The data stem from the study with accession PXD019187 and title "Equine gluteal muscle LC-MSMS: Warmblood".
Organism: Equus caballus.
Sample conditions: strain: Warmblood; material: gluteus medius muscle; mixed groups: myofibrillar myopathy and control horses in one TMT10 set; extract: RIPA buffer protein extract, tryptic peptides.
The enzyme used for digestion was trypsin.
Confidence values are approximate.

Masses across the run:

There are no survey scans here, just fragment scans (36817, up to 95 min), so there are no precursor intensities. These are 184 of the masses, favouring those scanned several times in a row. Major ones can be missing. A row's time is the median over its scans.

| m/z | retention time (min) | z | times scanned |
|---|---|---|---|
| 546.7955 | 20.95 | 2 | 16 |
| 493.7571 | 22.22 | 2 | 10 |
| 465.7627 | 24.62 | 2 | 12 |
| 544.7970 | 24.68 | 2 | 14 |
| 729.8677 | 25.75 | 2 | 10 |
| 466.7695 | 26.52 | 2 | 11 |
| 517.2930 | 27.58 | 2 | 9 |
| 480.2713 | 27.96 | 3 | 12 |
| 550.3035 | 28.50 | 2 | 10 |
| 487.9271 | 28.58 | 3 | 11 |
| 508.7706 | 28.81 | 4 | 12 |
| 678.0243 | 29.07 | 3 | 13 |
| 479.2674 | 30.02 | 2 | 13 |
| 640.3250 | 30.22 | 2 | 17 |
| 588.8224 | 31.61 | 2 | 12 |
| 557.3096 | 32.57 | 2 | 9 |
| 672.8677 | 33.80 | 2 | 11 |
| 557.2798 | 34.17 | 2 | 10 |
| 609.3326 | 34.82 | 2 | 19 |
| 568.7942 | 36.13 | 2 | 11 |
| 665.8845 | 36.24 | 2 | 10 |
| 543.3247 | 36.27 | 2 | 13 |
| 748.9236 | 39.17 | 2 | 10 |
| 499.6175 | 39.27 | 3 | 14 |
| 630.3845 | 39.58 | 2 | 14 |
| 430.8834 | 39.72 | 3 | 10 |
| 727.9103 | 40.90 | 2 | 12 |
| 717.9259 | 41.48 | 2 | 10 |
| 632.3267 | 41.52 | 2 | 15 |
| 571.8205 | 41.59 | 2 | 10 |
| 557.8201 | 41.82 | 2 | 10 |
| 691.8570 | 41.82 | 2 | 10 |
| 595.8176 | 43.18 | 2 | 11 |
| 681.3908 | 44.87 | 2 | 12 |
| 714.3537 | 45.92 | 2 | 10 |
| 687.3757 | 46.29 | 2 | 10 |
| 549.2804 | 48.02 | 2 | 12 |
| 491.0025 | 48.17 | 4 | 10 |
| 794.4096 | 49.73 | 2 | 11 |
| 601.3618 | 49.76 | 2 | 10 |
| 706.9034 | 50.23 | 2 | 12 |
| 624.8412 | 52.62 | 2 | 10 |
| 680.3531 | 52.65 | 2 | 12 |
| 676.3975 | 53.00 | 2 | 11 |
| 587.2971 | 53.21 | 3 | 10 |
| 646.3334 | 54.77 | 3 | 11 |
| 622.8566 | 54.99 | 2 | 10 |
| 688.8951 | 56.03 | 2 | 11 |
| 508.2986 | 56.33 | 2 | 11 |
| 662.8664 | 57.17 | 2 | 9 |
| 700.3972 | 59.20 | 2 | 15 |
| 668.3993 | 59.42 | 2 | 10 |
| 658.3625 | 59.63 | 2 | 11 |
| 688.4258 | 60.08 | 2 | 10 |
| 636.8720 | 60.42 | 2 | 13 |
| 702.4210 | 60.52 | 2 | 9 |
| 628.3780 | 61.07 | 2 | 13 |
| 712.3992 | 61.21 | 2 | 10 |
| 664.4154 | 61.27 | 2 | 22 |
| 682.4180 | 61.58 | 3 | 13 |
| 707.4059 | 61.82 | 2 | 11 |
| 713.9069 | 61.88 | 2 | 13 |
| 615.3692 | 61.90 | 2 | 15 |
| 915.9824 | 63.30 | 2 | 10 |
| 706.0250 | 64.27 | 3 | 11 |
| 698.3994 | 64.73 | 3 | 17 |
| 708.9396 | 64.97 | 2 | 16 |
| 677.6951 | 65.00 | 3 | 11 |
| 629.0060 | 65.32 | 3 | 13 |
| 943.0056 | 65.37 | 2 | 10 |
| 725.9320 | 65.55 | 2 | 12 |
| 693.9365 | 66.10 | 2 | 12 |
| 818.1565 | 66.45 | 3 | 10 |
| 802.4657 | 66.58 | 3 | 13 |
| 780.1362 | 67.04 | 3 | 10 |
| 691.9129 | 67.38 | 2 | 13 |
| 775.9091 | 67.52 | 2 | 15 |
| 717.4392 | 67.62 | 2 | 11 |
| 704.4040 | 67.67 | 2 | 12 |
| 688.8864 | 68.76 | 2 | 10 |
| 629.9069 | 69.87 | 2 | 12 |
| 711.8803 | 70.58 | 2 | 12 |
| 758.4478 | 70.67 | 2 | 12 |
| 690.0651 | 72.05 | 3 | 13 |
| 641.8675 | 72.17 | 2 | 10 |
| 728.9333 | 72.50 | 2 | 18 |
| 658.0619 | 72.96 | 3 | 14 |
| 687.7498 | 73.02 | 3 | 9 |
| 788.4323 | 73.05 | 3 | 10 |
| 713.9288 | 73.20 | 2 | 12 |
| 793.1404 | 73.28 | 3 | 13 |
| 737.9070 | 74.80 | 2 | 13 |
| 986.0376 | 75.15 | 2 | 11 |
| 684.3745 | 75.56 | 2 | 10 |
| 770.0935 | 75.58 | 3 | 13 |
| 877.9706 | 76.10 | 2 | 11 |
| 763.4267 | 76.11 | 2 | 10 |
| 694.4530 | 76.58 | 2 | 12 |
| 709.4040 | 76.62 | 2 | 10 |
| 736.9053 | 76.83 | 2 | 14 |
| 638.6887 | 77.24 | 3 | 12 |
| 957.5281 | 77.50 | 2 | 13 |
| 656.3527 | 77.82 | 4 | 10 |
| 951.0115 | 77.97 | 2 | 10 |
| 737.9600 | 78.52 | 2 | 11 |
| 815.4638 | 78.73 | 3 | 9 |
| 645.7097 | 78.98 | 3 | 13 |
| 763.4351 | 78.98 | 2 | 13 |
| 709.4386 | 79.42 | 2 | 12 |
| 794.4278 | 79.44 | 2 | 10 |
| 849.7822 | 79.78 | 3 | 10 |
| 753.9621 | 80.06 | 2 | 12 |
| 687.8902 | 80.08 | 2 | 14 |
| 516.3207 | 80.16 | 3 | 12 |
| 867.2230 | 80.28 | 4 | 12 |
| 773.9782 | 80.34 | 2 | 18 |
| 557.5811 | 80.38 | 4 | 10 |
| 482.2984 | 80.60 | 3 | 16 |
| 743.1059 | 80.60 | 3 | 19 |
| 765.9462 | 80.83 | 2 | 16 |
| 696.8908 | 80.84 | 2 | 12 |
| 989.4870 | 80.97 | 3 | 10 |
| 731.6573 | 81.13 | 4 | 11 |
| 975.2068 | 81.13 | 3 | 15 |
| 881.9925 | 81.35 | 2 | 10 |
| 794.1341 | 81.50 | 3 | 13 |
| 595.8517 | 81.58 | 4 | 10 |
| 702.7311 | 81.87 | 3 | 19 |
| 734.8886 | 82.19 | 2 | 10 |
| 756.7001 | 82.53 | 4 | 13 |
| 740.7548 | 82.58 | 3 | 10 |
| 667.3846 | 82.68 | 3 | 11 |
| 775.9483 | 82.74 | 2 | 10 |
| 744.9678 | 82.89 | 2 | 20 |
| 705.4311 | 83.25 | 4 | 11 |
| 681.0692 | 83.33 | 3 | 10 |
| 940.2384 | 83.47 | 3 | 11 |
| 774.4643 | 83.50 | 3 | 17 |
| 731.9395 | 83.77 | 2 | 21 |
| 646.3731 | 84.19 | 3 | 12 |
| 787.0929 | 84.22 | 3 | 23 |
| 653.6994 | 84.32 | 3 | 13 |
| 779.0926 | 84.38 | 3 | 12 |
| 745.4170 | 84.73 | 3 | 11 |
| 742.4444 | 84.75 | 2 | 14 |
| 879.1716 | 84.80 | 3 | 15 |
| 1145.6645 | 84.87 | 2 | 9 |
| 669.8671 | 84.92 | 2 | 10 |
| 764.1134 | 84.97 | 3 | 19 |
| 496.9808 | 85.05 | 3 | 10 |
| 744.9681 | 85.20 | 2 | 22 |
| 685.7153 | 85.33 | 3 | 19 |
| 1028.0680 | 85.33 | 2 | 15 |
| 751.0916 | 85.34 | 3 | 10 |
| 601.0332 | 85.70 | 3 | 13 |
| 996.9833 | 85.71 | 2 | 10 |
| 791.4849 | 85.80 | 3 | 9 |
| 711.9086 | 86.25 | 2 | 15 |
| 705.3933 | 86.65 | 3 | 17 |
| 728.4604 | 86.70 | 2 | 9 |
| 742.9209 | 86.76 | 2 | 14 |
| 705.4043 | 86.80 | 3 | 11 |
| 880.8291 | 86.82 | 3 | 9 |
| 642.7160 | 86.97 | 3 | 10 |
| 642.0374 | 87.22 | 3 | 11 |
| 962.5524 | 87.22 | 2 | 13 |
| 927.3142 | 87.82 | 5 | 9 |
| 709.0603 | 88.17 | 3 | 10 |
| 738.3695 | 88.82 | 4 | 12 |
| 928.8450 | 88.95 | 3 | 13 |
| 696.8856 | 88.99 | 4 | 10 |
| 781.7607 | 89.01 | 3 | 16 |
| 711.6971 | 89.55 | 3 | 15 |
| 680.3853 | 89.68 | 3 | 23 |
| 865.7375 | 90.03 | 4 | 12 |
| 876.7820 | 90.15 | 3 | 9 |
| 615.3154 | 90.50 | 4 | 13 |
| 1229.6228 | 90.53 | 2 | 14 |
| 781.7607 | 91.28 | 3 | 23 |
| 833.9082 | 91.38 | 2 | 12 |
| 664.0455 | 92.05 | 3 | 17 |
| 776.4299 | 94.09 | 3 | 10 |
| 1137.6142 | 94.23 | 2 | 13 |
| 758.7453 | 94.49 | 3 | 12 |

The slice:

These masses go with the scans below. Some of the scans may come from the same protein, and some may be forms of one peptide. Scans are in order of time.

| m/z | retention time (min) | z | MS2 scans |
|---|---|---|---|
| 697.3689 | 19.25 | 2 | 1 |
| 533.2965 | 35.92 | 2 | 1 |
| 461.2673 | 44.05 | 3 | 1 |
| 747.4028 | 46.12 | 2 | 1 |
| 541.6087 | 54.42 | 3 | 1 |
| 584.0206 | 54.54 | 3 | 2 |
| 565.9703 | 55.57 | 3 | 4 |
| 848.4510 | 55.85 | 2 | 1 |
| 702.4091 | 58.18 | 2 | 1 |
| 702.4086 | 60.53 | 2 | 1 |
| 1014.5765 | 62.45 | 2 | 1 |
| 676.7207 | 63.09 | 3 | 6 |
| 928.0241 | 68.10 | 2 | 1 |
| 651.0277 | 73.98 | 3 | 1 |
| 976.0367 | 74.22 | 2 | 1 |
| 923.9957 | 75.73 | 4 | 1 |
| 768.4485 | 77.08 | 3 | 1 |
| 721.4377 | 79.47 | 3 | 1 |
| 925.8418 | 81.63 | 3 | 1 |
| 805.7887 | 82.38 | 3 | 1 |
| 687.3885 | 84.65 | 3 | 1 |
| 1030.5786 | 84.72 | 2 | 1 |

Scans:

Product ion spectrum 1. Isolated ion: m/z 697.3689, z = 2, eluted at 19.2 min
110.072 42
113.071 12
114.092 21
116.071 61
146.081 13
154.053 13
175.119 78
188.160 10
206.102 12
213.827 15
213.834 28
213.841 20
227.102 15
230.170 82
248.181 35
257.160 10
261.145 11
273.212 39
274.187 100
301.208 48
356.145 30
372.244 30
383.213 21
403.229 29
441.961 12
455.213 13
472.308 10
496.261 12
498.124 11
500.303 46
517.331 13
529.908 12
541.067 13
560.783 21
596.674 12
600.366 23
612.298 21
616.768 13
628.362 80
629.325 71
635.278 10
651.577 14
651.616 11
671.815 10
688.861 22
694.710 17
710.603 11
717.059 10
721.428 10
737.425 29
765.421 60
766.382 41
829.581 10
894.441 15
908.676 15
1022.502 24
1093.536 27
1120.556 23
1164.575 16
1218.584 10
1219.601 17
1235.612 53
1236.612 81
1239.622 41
Assignments: y1 +R (175.119), y2 +V (274.187), y3 +E (403.229), y5 +PE (629.325), y6 +H (766.382), y7 +Q (894.441), y8 +Q (1022.502), y9 +A (1093.536), b1 +(tmt)-A (301.208), b2 +A (372.244), b3 +Q (500.303), b4 +Q (628.362), b5 +H (765.421), b5^2+ (383.213), b7^2+ +PE (496.261), b8 +E (1120.556), b8^2+ (560.783), y2-NH3 (257.160), y5-NH3 (612.298), a1 (273.212), a3 (472.308), a4 (600.366), a5 (737.425), parent-NH3^2+ (688.861), internal PE (227.102), internal PEE (356.145), internal PEEV (455.213), imm H (110.072), tag ion (230.170)
Call: (tmt)-AAQQHPEEVR
Match probability: 0.99

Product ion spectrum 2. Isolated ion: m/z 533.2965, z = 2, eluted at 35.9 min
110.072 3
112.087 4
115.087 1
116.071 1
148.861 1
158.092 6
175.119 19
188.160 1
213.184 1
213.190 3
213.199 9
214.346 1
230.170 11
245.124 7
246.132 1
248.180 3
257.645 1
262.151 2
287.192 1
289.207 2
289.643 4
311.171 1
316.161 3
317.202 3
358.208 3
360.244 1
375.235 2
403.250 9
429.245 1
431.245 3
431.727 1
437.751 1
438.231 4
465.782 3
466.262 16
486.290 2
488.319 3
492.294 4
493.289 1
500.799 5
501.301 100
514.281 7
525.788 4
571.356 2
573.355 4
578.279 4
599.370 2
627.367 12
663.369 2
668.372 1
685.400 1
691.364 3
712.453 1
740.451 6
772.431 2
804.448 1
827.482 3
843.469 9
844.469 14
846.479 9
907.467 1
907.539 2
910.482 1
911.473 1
Assignments: y1 +R (175.119), y2 +S (262.151), y3 +L (375.235), y4 +L (488.319), b1 +(tmt)-S (317.202), b2 +N (431.245), b3 +M(ox) (578.279), b4 +L (691.364), b5 +L (804.448), y1-NH3 (158.092), y2-NH3 (245.124), y3-NH3 (358.208), y5-CH4SO (571.356), y6-CH4SO (685.400), b3-CH4SO (514.281), b4-CH4SO (627.367), b5-CH4SO (740.451), b6-CH4SO (827.482), a1 (289.207), a2 (403.250), a4 (663.369), parent-CH4SO^2+ (501.301), imm R-NH3 (112.087), tag ion (230.170), y2-NH3 13C (246.132)
Call: (tmt)-SNM(ox)LLSR
Match probability: 0.99

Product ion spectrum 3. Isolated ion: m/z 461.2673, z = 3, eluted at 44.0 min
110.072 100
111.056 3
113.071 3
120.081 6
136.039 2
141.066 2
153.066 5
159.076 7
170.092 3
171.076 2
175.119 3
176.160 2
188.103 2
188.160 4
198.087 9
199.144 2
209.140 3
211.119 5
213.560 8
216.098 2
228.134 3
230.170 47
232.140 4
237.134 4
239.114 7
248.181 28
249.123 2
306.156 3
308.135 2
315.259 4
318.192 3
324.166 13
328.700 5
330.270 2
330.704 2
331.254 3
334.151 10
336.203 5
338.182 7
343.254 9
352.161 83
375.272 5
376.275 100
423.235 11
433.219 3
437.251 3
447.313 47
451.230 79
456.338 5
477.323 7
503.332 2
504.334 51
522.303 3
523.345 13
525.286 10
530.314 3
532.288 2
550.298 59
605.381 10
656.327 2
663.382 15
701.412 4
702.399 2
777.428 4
Assignments: y1 +K(tmt) (376.275), y2 +A (447.313), y3 +G (504.334), y4 +T (605.381), b3 +(ac)-ATH (352.161), b4 +V (451.230), b5 +V (550.298), b6 +L (663.382), b7 +N (777.428), y5-H2O (701.412), y5-NH3 (702.399), b3-H2O (334.151), b4-H2O (433.219), b5-H2O (532.288), a3 (324.166), a4 (423.235), a5 (522.303), internal TG-H2O (141.066), internal TG (159.076), internal NT-CO (188.103), internal NT-H2O (198.087), internal VV (199.144), internal HV-CO (209.140), internal TH-CO (211.119), internal NT (216.098), internal LN (228.134), internal HV (237.134), internal TH (239.114), internal HVV (336.203), internal THV (338.182), internal THVV (437.251), imm H (110.072), tag ion (230.170)
Call: (ac)-ATHVVLNTGAK(tmt)
Match probability: 0.99

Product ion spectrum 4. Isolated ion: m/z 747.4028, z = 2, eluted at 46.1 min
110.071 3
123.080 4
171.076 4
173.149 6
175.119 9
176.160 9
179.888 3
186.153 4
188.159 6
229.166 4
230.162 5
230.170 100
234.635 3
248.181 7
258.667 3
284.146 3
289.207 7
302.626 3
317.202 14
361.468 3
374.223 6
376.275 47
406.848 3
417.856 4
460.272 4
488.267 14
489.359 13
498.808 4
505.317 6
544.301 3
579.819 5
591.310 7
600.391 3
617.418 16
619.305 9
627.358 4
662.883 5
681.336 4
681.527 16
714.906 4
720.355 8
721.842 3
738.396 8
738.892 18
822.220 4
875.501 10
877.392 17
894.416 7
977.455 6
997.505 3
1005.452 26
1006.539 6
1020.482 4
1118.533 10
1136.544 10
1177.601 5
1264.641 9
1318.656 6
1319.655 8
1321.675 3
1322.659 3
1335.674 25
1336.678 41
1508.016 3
Assignments: y1 +K(tmt) (376.275), y2 +L (489.359), y3 +Q (617.418), y5 +EE (875.501), y6 +M (1006.539), y8 +GN (1177.601), b1 +(tmt)-S (317.202), b2 +G (374.223), b3 +N (488.267), b4 +M (619.305), b6 +EE (877.392), b7 +Q (1005.452), b8 +L (1118.533), y3-NH3 (600.391), a1 (289.207), a3 (460.272), a4 (591.310), a7 (977.455), parent-H2O^2+ (738.396), parent-NH3^2+ (738.892), tag ion (230.170)
Call: (tmt)-SGNMEEQLK(tmt)
Match probability: 0.99

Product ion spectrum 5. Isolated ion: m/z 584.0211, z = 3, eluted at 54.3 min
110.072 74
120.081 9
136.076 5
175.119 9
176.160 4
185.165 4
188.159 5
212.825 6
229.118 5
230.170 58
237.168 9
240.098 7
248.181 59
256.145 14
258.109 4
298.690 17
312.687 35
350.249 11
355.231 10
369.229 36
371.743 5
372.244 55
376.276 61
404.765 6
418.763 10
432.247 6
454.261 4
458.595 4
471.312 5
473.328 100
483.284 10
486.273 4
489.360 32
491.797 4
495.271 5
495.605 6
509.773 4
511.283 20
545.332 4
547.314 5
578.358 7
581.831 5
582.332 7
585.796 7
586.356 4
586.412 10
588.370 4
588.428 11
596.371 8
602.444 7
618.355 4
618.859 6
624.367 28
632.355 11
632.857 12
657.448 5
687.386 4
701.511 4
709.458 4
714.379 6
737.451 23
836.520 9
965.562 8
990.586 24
Assignments: y1 +K(tmt) (376.276), y2 +P (473.328), y2^2+ (237.168), y3 +L (586.412), y4 +A (657.448), b2 +(tmt)-SH (454.261), b3 +G (511.283), b3^2+ (256.145), b4 +L (624.367), b4^2+ (312.687), b5 +L (737.451), b5^2+ (369.229), b6 +V (836.520), b6^2+ (418.763), b7 +E (965.562), b7^2+ (483.284), b8^2+ +Q (547.314), a4 (596.371), a5 (709.458), internal VE (229.118), internal EQ-H2O (240.098), internal EQ (258.109), imm H (110.072), tag ion (230.170)
Call: (tmt)-SHGLLVEQALPK(tmt)
Match probability: 0.99

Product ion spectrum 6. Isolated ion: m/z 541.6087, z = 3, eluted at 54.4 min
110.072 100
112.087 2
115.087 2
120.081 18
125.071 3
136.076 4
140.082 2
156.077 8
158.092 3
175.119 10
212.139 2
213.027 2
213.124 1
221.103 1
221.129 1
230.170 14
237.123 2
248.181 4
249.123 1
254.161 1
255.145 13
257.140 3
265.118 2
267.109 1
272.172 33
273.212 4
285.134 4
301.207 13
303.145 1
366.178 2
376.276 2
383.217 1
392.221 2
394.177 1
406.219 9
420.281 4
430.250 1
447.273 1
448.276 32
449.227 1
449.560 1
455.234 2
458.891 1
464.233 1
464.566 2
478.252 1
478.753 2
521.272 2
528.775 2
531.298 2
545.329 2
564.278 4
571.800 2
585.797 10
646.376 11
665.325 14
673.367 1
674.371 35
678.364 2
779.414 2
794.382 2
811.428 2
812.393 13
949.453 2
Assignments: y1 +R (175.119), y2 +P (272.172), y4 +YE (564.278), y5 +T (665.325), y6 +F (812.393), y7 +H (949.453), b1 +(tmt)-A (301.207), b2 +F (448.276), b3 +P (545.329), b4 +E (674.371), b5 +H (811.428), b5^2+ (406.219), y1-NH3 (158.092), y2-H2O (254.161), y2-NH3 (255.145), y6-H2O (794.382), b7-H2O^2+ (521.272), a1 (273.212), a2 (420.281), a4 (646.376), internal FT-CO (221.129), internal TY-CO (237.123), internal FT (249.123), internal HF-CO (257.140), internal TY (265.118), internal EH (267.109), internal HF (285.134), imm H (110.072), imm R-NH3 (112.087), imm F (120.081), imm Y (136.076), tag ion (230.170)
Call: (tmt)-AFPEHFTYEPR
Match probability: 0.99

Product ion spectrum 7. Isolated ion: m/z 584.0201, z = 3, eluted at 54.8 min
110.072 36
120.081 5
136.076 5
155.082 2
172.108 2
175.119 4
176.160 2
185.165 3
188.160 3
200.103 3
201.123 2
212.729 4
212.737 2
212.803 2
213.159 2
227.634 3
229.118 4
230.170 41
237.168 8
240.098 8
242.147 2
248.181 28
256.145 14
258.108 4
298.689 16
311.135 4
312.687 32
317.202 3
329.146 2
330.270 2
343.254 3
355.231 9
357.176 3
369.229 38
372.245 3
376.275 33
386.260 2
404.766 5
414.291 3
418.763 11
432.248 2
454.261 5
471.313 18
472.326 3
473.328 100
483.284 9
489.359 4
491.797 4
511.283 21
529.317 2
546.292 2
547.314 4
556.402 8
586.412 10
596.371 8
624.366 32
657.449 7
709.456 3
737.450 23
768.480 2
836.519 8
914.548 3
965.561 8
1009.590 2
Same precursor as scan 5. The peaks in common include scan 5's b7, b7^2+, b8^2+, y1, y2, y2^2+, y3 and y4.
Assignments: y1 +K(tmt) (376.275), y2 +P (473.328), y2^2+ (237.168), y3 +L (586.412), y4 +A (657.449), y6 +EQ (914.548), b1 +(tmt)-S (317.202), b2 +H (454.261), b2^2+ (227.634), b3 +G (511.283), b3^2+ (256.145), b4 +L (624.366), b4^2+ (312.687), b5 +L (737.450), b5^2+ (369.229), b6 +V (836.519), b6^2+ (418.763), b7 +E (965.561), b7^2+ (483.284), b8^2+ +Q (547.314), y5-NH3 (768.480), a4 (596.371), a5 (709.456), internal QA-CO (172.108), internal LV-CO (185.165), internal QA (200.103), internal VE-CO (201.123), internal LV (213.159), internal VE (229.118), internal EQ-H2O (240.098), internal EQ (258.108), internal EQA-H2O (311.135), internal EQA (329.146), internal VEQ (357.176), imm H (110.072), tag ion (230.170)
Call: (tmt)-SHGLLVEQALPK(tmt)
Match probability: 0.99

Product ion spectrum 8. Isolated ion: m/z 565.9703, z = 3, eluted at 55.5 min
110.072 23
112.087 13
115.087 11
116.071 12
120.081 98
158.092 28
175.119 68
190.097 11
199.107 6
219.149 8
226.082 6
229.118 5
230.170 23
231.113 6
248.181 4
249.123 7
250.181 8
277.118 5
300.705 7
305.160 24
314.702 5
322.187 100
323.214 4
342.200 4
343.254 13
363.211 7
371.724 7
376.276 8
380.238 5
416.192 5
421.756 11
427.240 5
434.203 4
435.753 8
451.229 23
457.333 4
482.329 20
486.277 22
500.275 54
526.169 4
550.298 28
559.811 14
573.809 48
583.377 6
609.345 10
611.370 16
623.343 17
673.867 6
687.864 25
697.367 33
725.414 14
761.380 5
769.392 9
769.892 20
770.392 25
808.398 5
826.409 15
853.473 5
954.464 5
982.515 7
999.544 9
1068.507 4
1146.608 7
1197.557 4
Assignments: y1 +R (175.119), y2 +F (322.187), y3 +E (451.229), y4 +V (550.298), y5 +F (697.367), y6 +E (826.409), y7 +Q (954.464), y8 +N (1068.507), y9 +E (1197.557), b1 +(tmt)-L (343.254), b2^2+ +R (250.181), b3^2+ +E (314.702), b4^2+ +N (371.724), b5^2+ +Q (435.753), b6 +E (999.544), b6^2+ (500.275), b7 +F (1146.608), b7^2+ (573.809), b8^2+ +V (623.343), b9^2+ +E (687.864), y1-NH3 (158.092), y2-NH3 (305.160), y3-NH3 (434.203), y6-H2O (808.398), b2-NH3 (482.329), b3-NH3 (611.370), b4-NH3 (725.414), b4-NH3^2+ (363.211), b5-NH3 (853.473), b5-NH3^2+ (427.240), b6-NH3 (982.515), internal VE (229.118), internal EF-CO (249.123), internal EF (277.118), imm R-NH3 (112.087), imm F (120.081), tag ion (230.170)
Call: (tmt)-LRENQEFVEFR
Match probability: 0.99

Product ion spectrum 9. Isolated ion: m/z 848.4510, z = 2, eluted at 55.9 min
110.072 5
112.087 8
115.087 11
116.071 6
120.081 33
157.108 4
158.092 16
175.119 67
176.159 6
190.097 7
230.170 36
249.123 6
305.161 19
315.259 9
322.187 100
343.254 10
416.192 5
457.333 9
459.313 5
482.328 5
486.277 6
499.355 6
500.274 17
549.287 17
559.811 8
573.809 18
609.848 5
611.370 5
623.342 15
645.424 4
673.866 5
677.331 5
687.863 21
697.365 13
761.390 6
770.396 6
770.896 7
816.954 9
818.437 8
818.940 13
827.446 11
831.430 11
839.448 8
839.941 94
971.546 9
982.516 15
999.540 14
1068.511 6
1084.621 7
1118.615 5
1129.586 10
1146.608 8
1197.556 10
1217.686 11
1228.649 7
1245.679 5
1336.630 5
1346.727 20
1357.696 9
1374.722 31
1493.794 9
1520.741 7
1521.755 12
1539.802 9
Same neutral mass as scan 8, at another charge and at about the same time. Recurring here: scan 8's b7^2+, b8^2+, b9^2+, y1, y2, y5, y8 and y9.
Assignments: y1 +R (175.119), y2 +F (322.187), y5 +FVE (697.365), y8 +NQE (1068.511), y9 +E (1197.556), y10^2+ +R (677.331), b1 +(tmt)-L (343.254), b2 +R (499.355), b6 (999.540), b6^2+ (500.274), b7 +F (1146.608), b7^2+ (573.809), b8 +V (1245.679), b8^2+ (623.342), b9 +E (1374.722), b9^2+ (687.863), y1-H2O (157.108), y1-NH3 (158.092), y2-NH3 (305.161), y10-NH3 (1336.630), b2-NH3 (482.328), b3-NH3 (611.370), b6-NH3 (982.516), b7-NH3 (1129.586), b8-NH3 (1228.649), b9-NH3 (1357.696), a1 (315.259), a6 (971.546), a7 (1118.615), a8 (1217.686), a9 (1346.727), parent-H2O^2+ (839.448), parent-NH3^2+ (839.941), imm R-NH3 (112.087), imm F (120.081), tag ion (230.170)
Call: (tmt)-LRENQEFVEFR
Match probability: 0.99

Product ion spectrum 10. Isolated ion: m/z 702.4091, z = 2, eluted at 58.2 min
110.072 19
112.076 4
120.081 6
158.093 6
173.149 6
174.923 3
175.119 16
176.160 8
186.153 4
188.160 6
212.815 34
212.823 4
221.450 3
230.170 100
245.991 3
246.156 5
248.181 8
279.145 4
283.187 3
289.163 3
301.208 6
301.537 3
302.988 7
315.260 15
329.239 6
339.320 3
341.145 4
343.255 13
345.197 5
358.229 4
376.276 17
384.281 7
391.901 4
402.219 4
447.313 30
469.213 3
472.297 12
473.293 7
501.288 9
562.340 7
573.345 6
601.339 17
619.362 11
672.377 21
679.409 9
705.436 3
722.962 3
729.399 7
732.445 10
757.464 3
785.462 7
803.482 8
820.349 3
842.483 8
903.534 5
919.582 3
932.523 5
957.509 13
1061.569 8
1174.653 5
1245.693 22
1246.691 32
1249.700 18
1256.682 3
Assignments: y1 +K(tmt) (376.276), y3 +QD (619.362), y4 +L (732.445), y5 +A (803.482), y6 +E (932.523), b2 +(tmt)-EI (472.297), b3 +E (601.339), b4 +A (672.377), b5 +L (785.462), y2-H2O (473.293), a3 (573.345), a5 (757.464), tag ion (230.170)
Call: (tmt)-EIEALQDK(tmt)
Match probability: 0.75
Other contenders: (tmt)-IEEALQDK(tmt) (prob. 0.20)
The peaks leave doubt about the order of one residue pair.

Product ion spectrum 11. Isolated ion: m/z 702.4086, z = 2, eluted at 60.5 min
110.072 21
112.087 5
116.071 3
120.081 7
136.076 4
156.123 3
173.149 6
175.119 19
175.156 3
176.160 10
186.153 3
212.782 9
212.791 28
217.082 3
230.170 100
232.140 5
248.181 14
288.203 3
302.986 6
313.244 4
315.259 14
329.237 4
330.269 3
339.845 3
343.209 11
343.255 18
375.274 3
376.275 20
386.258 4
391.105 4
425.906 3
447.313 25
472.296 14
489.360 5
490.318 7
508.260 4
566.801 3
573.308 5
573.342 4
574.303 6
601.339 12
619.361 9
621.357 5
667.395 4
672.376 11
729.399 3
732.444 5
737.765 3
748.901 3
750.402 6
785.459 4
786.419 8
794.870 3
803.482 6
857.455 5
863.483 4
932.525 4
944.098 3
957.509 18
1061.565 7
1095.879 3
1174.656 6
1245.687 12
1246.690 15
Assignments: y1 +K(tmt) (376.275), y3 +QD (619.361), y4 +L (732.444), y5 +A (803.482), y6 +E (932.525), b2 +(tmt)-EI (472.296), b3 +E (601.339), b4 +A (672.376), b5 +L (785.459), a3 (573.342), tag ion (230.170)
Call: (tmt)-EIEALQDK(tmt)
Match probability: 0.70
Other contenders: (tmt)-IEEALQDK(tmt) (prob. 0.25)
The peaks leave doubt about the order of one residue pair.

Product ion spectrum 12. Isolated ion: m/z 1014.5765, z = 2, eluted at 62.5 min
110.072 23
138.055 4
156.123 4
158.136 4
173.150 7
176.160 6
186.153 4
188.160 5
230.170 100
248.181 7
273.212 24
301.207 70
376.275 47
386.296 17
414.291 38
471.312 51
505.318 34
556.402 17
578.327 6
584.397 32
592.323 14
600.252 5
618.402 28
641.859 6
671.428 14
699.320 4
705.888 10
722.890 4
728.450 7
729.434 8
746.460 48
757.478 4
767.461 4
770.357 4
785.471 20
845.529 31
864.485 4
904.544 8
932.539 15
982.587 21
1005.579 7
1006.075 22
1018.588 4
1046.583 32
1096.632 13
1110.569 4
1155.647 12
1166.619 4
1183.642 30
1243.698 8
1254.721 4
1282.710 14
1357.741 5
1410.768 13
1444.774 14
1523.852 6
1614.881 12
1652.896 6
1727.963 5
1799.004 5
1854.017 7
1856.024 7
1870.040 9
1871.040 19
Assignments: y1 +K(tmt) (376.275), y2 +E (505.318), y3 +I (618.402), y4 +Q (746.460), y5 +V (845.529), y6 +H (982.587), y7 +N (1096.632), y8 +F (1243.698), y9 +N (1357.741), y10 +S (1444.774), y10^2+ (722.890), y12 +GI (1614.881), y13 +I (1727.963), y13^2+ (864.485), b1 +(tmt)-A (301.207), b2 +I (414.291), b3 +G (471.312), b4 +I (584.397), b5 +S (671.428), b6 +N (785.471), b7 +F (932.539), b8 +N (1046.583), b9 +H (1183.642), b9^2+ (592.323), b10 +V (1282.710), b10^2+ (641.859), b11 +Q (1410.768), b11^2+ (705.888), b12 +I (1523.852), b13 +E (1652.896), y4-H2O (728.450), y4-NH3 (729.434), b6-H2O (767.461), b9-NH3 (1166.619), a1 (273.212), a2 (386.296), a4 (556.402), a6 (757.478), a7 (904.544), a8 (1018.588), a9 (1155.647), a10 (1254.721), parent-H2O^2+ (1005.579), parent-NH3^2+ (1006.075), imm H (110.072), tag ion (230.170)
Call: (tmt)-AIGISNFNHVQIEK(tmt)
Match probability: 0.99

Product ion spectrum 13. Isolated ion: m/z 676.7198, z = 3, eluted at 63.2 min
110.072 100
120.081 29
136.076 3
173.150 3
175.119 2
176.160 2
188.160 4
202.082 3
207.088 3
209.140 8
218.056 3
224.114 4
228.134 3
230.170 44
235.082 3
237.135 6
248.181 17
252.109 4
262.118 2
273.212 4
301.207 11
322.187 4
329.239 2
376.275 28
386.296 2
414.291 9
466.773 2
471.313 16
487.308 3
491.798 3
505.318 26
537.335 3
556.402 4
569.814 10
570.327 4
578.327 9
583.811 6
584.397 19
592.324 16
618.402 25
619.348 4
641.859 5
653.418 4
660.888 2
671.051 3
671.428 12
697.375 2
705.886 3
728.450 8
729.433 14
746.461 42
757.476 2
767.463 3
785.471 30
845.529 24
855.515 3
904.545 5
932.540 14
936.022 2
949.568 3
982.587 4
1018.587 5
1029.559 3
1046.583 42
The same neutral mass as scan 12, in a different charge state. Shared peaks include that scan's b10^2+, b11^2+, y1, y2, y3, y4, y5 and y6.
Assignments: y1 +K(tmt) (376.275), y2 +E (505.318), y3 +I (618.402), y4 +Q (746.461), y5 +V (845.529), y6 +H (982.587), y6^2+ (491.798), b1 +(tmt)-A (301.207), b2 +I (414.291), b3 +G (471.313), b4 +I (584.397), b5 +S (671.428), b6 +N (785.471), b7 +F (932.540), b8 +N (1046.583), b9^2+ +H (592.324), b10^2+ +V (641.859), b11^2+ +Q (705.886), y2-H2O (487.308), y4-H2O (728.450), y4-NH3 (729.433), b5-H2O (653.418), b6-H2O (767.463), b8-NH3 (1029.559), b9-NH3^2+ (583.811), b11-NH3^2+ (697.375), a1 (273.212), a2 (386.296), a4 (556.402), a6 (757.476), a7 (904.545), a8 (1018.587), parent-NH3^3+ (671.051), internal SN (202.082), internal HV-CO (209.140), internal NH-CO (224.114), internal VQ (228.134), internal HV (237.135), internal NH (252.109), internal NF (262.118), imm H (110.072), imm F (120.081), tag ion (230.170)
Call: (tmt)-AIGISNFNHVQIEK(tmt)
Match probability: 0.99

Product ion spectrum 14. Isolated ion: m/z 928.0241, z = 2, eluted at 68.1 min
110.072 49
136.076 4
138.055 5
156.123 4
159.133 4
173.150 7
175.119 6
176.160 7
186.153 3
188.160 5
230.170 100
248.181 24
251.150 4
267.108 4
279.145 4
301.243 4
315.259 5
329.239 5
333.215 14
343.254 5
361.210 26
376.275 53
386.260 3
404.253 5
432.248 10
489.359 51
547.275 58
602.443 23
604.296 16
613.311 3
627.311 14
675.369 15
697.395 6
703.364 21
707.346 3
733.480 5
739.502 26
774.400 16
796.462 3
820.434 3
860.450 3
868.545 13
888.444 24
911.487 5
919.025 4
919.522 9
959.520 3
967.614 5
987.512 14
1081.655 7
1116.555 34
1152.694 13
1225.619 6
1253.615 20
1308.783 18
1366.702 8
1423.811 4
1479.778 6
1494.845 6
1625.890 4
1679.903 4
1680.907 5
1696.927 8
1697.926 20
Assignments: y1 +K(tmt) (376.275), y2 +L (489.359), y3 +I (602.443), y4 +H (739.502), y5 +E (868.545), y6 +V (967.614), y7 +N (1081.655), y8 +A (1152.694), y10 +GV (1308.783), y11 +D (1423.811), y12 +A (1494.845), b1 +(tmt)-M (361.210), b2 +A (432.248), b3 +D (547.275), b4 +G (604.296), b5 +V (703.364), b6 +A (774.400), b7 +N (888.444), b8 +V (987.512), b9 +E (1116.555), b10 +H (1253.615), b10^2+ (627.311), b11 +I (1366.702), b12 +L (1479.778), a1 (333.215), a2 (404.253), a5 (675.369), a7 (860.450), a8 (959.520), a10 (1225.619), parent-H2O^2+ (919.025), parent-NH3^2+ (919.522), internal HI (251.150), internal EH (267.108), imm H (110.072), tag ion (230.170)
Call: (tmt)-MADGVANVEHILK(tmt)
Match probability: 0.99

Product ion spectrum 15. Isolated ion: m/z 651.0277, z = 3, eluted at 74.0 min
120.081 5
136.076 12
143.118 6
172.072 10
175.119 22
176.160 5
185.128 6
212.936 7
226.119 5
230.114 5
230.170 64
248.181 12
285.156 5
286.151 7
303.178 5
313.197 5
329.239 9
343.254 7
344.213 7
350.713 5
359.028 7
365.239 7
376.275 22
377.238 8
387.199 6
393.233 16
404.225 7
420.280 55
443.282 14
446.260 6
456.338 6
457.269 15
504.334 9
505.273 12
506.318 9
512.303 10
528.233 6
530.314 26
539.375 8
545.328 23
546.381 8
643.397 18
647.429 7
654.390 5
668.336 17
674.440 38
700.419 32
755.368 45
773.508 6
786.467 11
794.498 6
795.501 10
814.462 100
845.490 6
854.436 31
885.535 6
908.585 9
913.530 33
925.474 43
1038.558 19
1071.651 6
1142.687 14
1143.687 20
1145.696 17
Assignments: y1 +R (175.119), y2 +Q (303.178), y3 +T (404.225), y4 +T (505.273), y5 +Y (668.336), y6 +S (755.368), y7 +V (854.436), y8 +A (925.474), y9 +L (1038.558), b1 +(tmt)-N (344.213), b2 +V (443.282), b3 +S (530.314), b4 +L (643.397), b5 +G (700.419), b6 +N (814.462), b7 +V (913.530), y2-NH3 (286.151), y3-NH3 (387.199), b3-H2O (512.303), a6 (786.467), a7 (885.535), internal GN (172.072), internal LA (185.128), internal TQ (230.114), internal LGN (285.156), imm Y (136.076), tag ion (230.170)
Call: (tmt)-NVSLGNVLAVSYTTQR
Match probability: 0.99

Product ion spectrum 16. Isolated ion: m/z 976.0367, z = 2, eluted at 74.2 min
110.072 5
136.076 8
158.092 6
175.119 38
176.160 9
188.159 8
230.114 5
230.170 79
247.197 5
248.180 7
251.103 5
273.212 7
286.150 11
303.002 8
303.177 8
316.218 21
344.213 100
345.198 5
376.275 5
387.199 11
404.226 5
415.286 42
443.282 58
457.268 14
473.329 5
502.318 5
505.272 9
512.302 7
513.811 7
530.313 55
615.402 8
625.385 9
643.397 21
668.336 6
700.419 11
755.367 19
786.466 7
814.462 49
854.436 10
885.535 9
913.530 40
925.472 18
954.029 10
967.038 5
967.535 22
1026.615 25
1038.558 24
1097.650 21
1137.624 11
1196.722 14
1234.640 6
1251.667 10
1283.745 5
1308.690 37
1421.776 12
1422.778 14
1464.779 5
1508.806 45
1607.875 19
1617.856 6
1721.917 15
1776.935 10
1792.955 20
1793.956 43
The same neutral mass as scan 15, in a different charge state and at about the same time. Recurring here: scan 15's y2, y3, y4, y5, y6, y7, y8 and y9.
Assignments: y1 +R (175.119), y2 +Q (303.177), y3 +T (404.226), y4 +T (505.272), y5 +Y (668.336), y6 +S (755.367), y7 +V (854.436), y8 +A (925.472), y9 +L (1038.558), y10 +V (1137.624), y11 +N (1251.667), y12 +G (1308.690), y13 +L (1421.776), y14 +S (1508.806), y15 +V (1607.875), b1 +(tmt)-N (344.213), b2 +V (443.282), b3 +S (530.313), b4 +L (643.397), b5 +G (700.419), b6 +N (814.462), b7 +V (913.530), b8 +L (1026.615), b9 +A (1097.650), b10 +V (1196.722), b11 +S (1283.745), y1-NH3 (158.092), y2-NH3 (286.150), y3-NH3 (387.199), y11-NH3 (1234.640), b3-H2O (512.302), b4-H2O (625.385), a1 (316.218), a2 (415.286), a3 (502.318), a4 (615.402), a6 (786.466), a7 (885.535), parent-H2O^2+ (967.038), parent-NH3^2+ (967.535), internal TQ (230.114), internal SY (251.103), imm Y (136.076), tag ion (230.170), y13 13C (1422.778)
Call: (tmt)-NVSLGNVLAVSYTTQR
Match probability: 0.99

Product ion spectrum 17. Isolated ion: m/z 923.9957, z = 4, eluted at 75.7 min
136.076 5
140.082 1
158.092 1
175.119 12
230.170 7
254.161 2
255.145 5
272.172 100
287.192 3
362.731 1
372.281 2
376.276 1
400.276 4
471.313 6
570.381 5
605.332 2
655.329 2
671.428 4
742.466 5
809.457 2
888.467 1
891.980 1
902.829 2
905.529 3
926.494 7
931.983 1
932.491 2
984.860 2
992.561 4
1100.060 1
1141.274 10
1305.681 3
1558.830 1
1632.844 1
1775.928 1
Assignments: y1 +R (175.119), y2 +P (272.172), y8 (926.494), b1 +(tmt)-G (287.192), b2 +I (400.276), b3 +A (471.313), b4 +V (570.381), b5 +T (671.428), b6 +A (742.466), b7 +Y (905.529), b8 +S (992.561), b14 (1558.830), b19^3+ (809.457), b28^3+ (1141.274), y1-NH3 (158.092), y2-H2O (254.161), y2-NH3 (255.145), y14-H2O^2+ (932.491), a2 (372.281), internal PSLLED (655.329), imm Y (136.076), tag ion (230.170)
Call: (tmt)-GIAVTAYSPLGSPDRPWAK(tmt)PEDPSLLEDPR
Match probability: 0.90

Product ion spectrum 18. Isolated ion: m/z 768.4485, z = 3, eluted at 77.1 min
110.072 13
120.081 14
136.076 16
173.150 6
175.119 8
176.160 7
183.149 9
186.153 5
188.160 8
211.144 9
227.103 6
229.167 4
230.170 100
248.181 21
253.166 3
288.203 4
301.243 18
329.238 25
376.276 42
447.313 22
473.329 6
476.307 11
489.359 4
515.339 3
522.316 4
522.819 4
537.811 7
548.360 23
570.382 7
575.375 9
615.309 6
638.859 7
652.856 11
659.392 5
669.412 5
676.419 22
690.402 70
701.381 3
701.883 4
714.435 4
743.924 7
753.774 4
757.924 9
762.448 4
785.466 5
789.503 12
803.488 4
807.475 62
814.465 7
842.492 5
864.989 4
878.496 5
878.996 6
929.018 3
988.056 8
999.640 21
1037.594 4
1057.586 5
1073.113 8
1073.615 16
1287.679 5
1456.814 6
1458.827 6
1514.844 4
Assignments: y1 +K(tmt) (376.276), y2 +A (447.313), y3 +T (548.360), y4 +Q (676.419), y5 +I (789.503), y7 +PL (999.640), y12^2+ (807.475), y13^2+ +D (864.989), y15^2+ +FV (988.056), b1 +(tmt)-V (329.238), b2 +F (476.307), b3 +V (575.375), b4 +D (690.402), b5 +I (803.488), b7^2+ +RD (537.811), b9^2+ +TE (652.856), b10^2+ +P (701.381), b11 +L (1514.844), b11^2+ (757.924), b12^2+ +I (814.465), b13^2+ +Q (878.496), b14^2+ +T (929.018), y4-NH3 (659.392), b7-NH3 (1057.586), b9-NH3 (1287.679), a1 (301.243), parent-H2O^3+ (762.448), internal PL-CO (183.149), internal PL (211.144), internal EP (227.103), imm F (120.081), tag ion (230.170), b10^2+ 13C (701.883), b13^2+ 13C (878.996)
Call: (tmt)-VFVDIRDTEPLIQTAK(tmt)
Match probability: 0.99

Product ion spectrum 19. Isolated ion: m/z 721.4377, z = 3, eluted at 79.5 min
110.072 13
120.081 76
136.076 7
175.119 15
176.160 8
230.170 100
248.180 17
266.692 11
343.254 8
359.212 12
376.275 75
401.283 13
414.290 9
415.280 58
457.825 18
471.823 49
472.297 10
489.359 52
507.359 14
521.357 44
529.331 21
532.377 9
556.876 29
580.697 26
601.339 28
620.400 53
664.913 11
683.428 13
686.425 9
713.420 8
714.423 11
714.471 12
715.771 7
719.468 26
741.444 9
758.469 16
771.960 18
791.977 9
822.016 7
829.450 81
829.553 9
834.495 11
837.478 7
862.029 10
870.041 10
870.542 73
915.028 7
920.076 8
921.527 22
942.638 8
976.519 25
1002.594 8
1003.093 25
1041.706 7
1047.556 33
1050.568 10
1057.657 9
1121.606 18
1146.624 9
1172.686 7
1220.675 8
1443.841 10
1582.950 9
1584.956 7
Assignments: y1 +K(tmt) (376.275), y2 +L (489.359), y3 +M (620.400), y4 +V (719.468), y5 +D (834.495), y6 +S (921.527), y7 +E (1050.568), y8 +A (1121.606), y9 +V (1220.675), b1 +(tmt)-L (343.254), b3 +K(tmt)E (829.553), b3^2+ (415.280), b4 +I (942.638), b4^2+ (471.823), b5 +V (1041.706), b5^2+ (521.357), b6^2+ +A (556.876), b8^2+ +ES (664.913), b9 +D (1443.841), b10^2+ +V (771.960), b11^2+ +M (837.478), b9-H2O^2+ (713.420), parent-NH3^3+ (715.771), tag ion (230.170)
Call: (tmt)-LK(tmt)EIVAESDVMLK(tmt)
Match probability: 0.99
Apparently also in the isolation window: (tmt)-EIELDFAVPLK(tmt)DVTVPEK(tmt)R (4+, m/z 722.18): y1 (175.119), b2 (472.297), y2 (532.377), b3 (601.339), b4 (714.423), y4 (758.469), b5 (829.450), b6 (976.519), b7 (1047.556), y7 (1057.657), b8 (1146.624), y8 (1172.686)

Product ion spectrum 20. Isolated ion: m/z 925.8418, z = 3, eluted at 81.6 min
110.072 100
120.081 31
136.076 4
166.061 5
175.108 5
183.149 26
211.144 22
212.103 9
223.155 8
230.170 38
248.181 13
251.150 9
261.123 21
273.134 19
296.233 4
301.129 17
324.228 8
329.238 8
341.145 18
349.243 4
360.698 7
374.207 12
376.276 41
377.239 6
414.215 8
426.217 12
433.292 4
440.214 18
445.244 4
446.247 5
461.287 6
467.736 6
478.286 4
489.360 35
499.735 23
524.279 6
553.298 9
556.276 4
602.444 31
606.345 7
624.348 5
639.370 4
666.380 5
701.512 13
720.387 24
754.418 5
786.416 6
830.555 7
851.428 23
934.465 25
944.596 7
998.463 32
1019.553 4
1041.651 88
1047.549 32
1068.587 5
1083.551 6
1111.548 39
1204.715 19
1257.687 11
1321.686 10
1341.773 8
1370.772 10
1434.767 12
Assignments: y1 +K(tmt) (376.276), y2 +I (489.360), y3 +I (602.444), y4 +V (701.512), y5 +E (830.555), y6 +N (944.596), y7 +P (1041.651), y8 +Y (1204.715), y9 +H (1341.773), b1 +(tmt)-F (377.239), b2 +T (478.286), b3 +Q (606.345), b4 +N (720.387), b5 +M (851.428), b6 +M(ox) (998.463), b7 +I (1111.548), b9 +PI (1321.686), b10 +I (1434.767), b11^2+ +H (786.416), b6-CH4SO (934.465), b7-CH4SO (1047.549), b9-CH4SO (1257.687), b10-CH4SO (1370.772), a1 (349.243), a7 (1083.551), internal IP-CO (183.149), internal IP (211.144), internal PN (212.103), internal IH-CO (223.155), internal IH (251.150), internal M(ox)I (261.123), internal HY-CO (273.134), internal HY (301.129), internal IPI (324.228), internal PNE (341.145), internal IHY (414.215), internal PNEV (440.214), internal PIIH (461.287), internal PNEVI (553.298), internal PIIHY (624.348), internal PNEVII (666.380), imm H (110.072), imm F (120.081), imm Y (136.076), tag ion (230.170)
Call: (tmt)-FTQNMM(ox)IPIIHYPNEVIIK(tmt)
Match probability: 0.99

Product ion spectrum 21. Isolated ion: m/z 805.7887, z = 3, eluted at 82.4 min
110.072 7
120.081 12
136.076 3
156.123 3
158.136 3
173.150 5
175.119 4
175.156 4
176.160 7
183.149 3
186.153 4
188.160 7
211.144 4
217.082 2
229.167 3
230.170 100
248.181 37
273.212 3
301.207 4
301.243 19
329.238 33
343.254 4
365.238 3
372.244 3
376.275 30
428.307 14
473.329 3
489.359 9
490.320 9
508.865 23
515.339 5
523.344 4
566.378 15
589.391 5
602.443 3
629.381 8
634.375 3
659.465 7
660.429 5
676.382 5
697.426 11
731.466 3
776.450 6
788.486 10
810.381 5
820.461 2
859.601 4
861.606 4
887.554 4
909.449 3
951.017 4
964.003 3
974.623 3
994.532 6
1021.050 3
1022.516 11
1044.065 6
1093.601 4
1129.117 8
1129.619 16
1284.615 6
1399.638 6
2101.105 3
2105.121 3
Assignments: y1 +K(tmt) (376.275), y2 +L (489.359), y3 +L (602.443), y4 +G (659.465), y5^2+ +K(tmt) (508.865), y6^2+ +D (566.378), y8^2+ +FD (697.426), y10^2+ +MD (820.461), y12^2+ +NF (951.017), y13^2+ +S (994.532), y14^2+ +V (1044.065), b1 +(tmt)-V (329.238), b2 +V (428.307), b3 +S (515.339), b4 +N (629.381), b5 +F (776.450), b7 +MD (1022.516), b9 +FD (1284.615), b10 +D (1399.638), b13^2+ +K(tmt)GL (964.003), a1 (301.243), imm F (120.081), tag ion (230.170)
Call: (tmt)-VVSNFMDFDDK(tmt)GLLK(tmt)
Match probability: 0.99

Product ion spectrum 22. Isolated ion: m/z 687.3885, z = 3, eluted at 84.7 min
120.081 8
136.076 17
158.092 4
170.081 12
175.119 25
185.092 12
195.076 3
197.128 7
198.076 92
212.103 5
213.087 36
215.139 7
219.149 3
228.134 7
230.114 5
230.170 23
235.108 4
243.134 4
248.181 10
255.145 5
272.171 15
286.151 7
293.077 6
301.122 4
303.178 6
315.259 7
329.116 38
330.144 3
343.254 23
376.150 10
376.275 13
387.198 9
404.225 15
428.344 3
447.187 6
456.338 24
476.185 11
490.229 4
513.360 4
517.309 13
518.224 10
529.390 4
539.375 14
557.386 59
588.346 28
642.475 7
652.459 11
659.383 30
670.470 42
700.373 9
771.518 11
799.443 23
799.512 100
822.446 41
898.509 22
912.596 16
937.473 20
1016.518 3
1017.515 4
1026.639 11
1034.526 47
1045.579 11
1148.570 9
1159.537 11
Assignments: y1 +R (175.119), y2 +Q (303.178), y3 +T (404.225), y4 +I (517.309), y5 +A (588.346), y6 +A (659.383), y7 +Y (822.446), y8 +D (937.473), y9 +P (1034.526), y10 +N (1148.570), b1 +(tmt)-L (343.254), b2 +L (456.338), b3 +T (557.386), b4 +I (670.470), b5 +E (799.512), b6 +I (912.596), b7 +N (1026.639), y1-NH3 (158.092), y2-NH3 (286.151), y3-NH3 (387.198), y9-H2O (1016.518), b3-H2O (539.375), b4-H2O (652.459), a1 (315.259), a2 (428.344), a3 (529.390), a4 (642.475), a5 (771.518), internal PD-CO (185.092), internal LT-H2O (197.128), internal NP (212.103), internal PD (213.087), internal LT (215.139), internal IN (228.134), internal TQ (230.114), internal YA (235.108), internal IE (243.134), internal PDY (376.150), internal PDYA (447.187), internal PDYAA (518.224), imm Y (136.076), tag ion (230.170), y9-H2O 13C (1017.515)
Call: (tmt)-LLTIEINPDYAAITQR
Match probability: 0.99

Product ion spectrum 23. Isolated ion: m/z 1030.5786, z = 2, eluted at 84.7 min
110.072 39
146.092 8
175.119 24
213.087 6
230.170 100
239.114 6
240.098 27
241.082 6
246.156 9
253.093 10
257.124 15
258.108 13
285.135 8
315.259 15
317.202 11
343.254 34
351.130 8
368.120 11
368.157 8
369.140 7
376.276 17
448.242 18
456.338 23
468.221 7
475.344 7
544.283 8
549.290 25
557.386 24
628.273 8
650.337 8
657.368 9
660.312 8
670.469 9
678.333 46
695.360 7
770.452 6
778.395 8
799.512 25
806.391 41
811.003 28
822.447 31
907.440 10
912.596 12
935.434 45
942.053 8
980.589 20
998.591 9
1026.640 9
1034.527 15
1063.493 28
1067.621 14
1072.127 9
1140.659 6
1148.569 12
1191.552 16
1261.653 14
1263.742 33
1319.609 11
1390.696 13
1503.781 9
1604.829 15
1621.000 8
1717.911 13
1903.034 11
The same neutral mass as scan 22, at another charge and at about the same time. Shared peaks include scan 22's b4, b5, b6, b7, y1, y7, y9 and y10.
Assignments: y1 +R (175.119), y7 (822.447), y9 +PD (1034.527), y10 +N (1148.569), y11 +I (1261.653), y12 +E (1390.696), y13 +I (1503.781), y14 +T (1604.829), y15 +L (1717.911), b1 +(tmt)-L (343.254), b2 +L (456.338), b3 +T (557.386), b4 +I (670.469), b5 +E (799.512), b6 +I (912.596), b7 +N (1026.640), a1 (315.259), tag ion (230.170)
Call: (tmt)-LLTIEINPDYAAITQR
Match probability: 0.99

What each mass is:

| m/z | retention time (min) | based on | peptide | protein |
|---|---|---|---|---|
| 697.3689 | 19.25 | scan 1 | (tmt)-AAQQHPEEVR | DPP3 |
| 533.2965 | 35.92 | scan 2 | (tmt)-SNM(ox)LLSR | NIPSNAP2 |
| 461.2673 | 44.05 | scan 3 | (ac)-ATHVVLNTGAK(tmt) | AKR1B1 |
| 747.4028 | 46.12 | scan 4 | (tmt)-SGNMEEQLK(tmt) | RTN4IP1 |
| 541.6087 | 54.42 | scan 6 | (tmt)-AFPEHFTYEPR | GYS1 |
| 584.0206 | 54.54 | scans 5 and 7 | (tmt)-SHGLLVEQALPK(tmt) | NT5C3A |
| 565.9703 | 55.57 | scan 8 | (tmt)-LRENQEFVEFR | NIPSNAP2 |
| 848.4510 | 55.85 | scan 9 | (tmt)-LRENQEFVEFR | NIPSNAP2 |
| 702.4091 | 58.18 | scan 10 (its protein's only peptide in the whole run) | (tmt)-EIEALQDK(tmt) (uncertain) | SULF1, if the peptide is right (rests on one peptide) |
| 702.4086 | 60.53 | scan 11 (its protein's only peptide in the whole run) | (tmt)-EIEALQDK(tmt) (uncertain) | SULF1, if the peptide is right (rests on one peptide) |
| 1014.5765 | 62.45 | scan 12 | (tmt)-AIGISNFNHVQIEK(tmt) | AKR1B1 |
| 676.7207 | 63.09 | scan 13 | (tmt)-AIGISNFNHVQIEK(tmt) | AKR1B1 |
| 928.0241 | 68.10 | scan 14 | (tmt)-MADGVANVEHILK(tmt) | NT5C3A |
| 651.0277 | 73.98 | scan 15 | (tmt)-NVSLGNVLAVSYTTQR | DPP3 |
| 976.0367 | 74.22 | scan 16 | (tmt)-NVSLGNVLAVSYTTQR | DPP3 |
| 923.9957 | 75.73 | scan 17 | (tmt)-GIAVTAYSPLGSPDRPWAK(tmt)PEDPSLLEDPR | AKR1B1 |
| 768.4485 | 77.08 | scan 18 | (tmt)-VFVDIRDTEPLIQTAK(tmt) | CCT5 |
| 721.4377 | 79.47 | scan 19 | (tmt)-LK(tmt)EIVAESDVMLK(tmt) | NT5C3A |
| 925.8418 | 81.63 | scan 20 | (tmt)-FTQNMM(ox)IPIIHYPNEVIIK(tmt) | RTN4IP1 |
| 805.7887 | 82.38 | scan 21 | (tmt)-VVSNFMDFDDK(tmt)GLLK(tmt) | NT5C3A |
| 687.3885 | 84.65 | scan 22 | (tmt)-LLTIEINPDYAAITQR | COMT |
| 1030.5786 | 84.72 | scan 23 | (tmt)-LLTIEINPDYAAITQR | COMT |

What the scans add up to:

- Scans 1, 15 and 16: 2 peptides of Dipeptidyl peptidase 3 (DPP3, F6TNY4). These scans cover residues 132-141 and 406-421 of its 776 residues.
- Scans 2, 8 and 9: 2 peptides of Nipsnap homolog 2 (NIPSNAP2, F6SCB6). These scans cover residues 234-244 and 248-254 of its 376 residues.
- Scans 3, 12, 13 and 17: 3 peptides of Aldo-keto reductase family 1 member B1 (AKR1B1, A0A3Q2HCD2). These scans cover residues 35-45, 189-202 and 237-266 of its 336 residues.
- Scans 4 and 20: 2 peptides of NAD(P)H oxidoreductase RTN4IP1, mitochondrial (RTN4IP1, A0A3Q2KSF6). These scans cover residues 59-77 and 257-265 of its 397 residues.
- Scans 5, 7, 14, 19 and 21: 4 peptides of 5'-nucleotidase (NT5C3A, F6U9S9). These scans cover residues 151-162, 165-177, 221-235 and 279-291 of its 331 residues.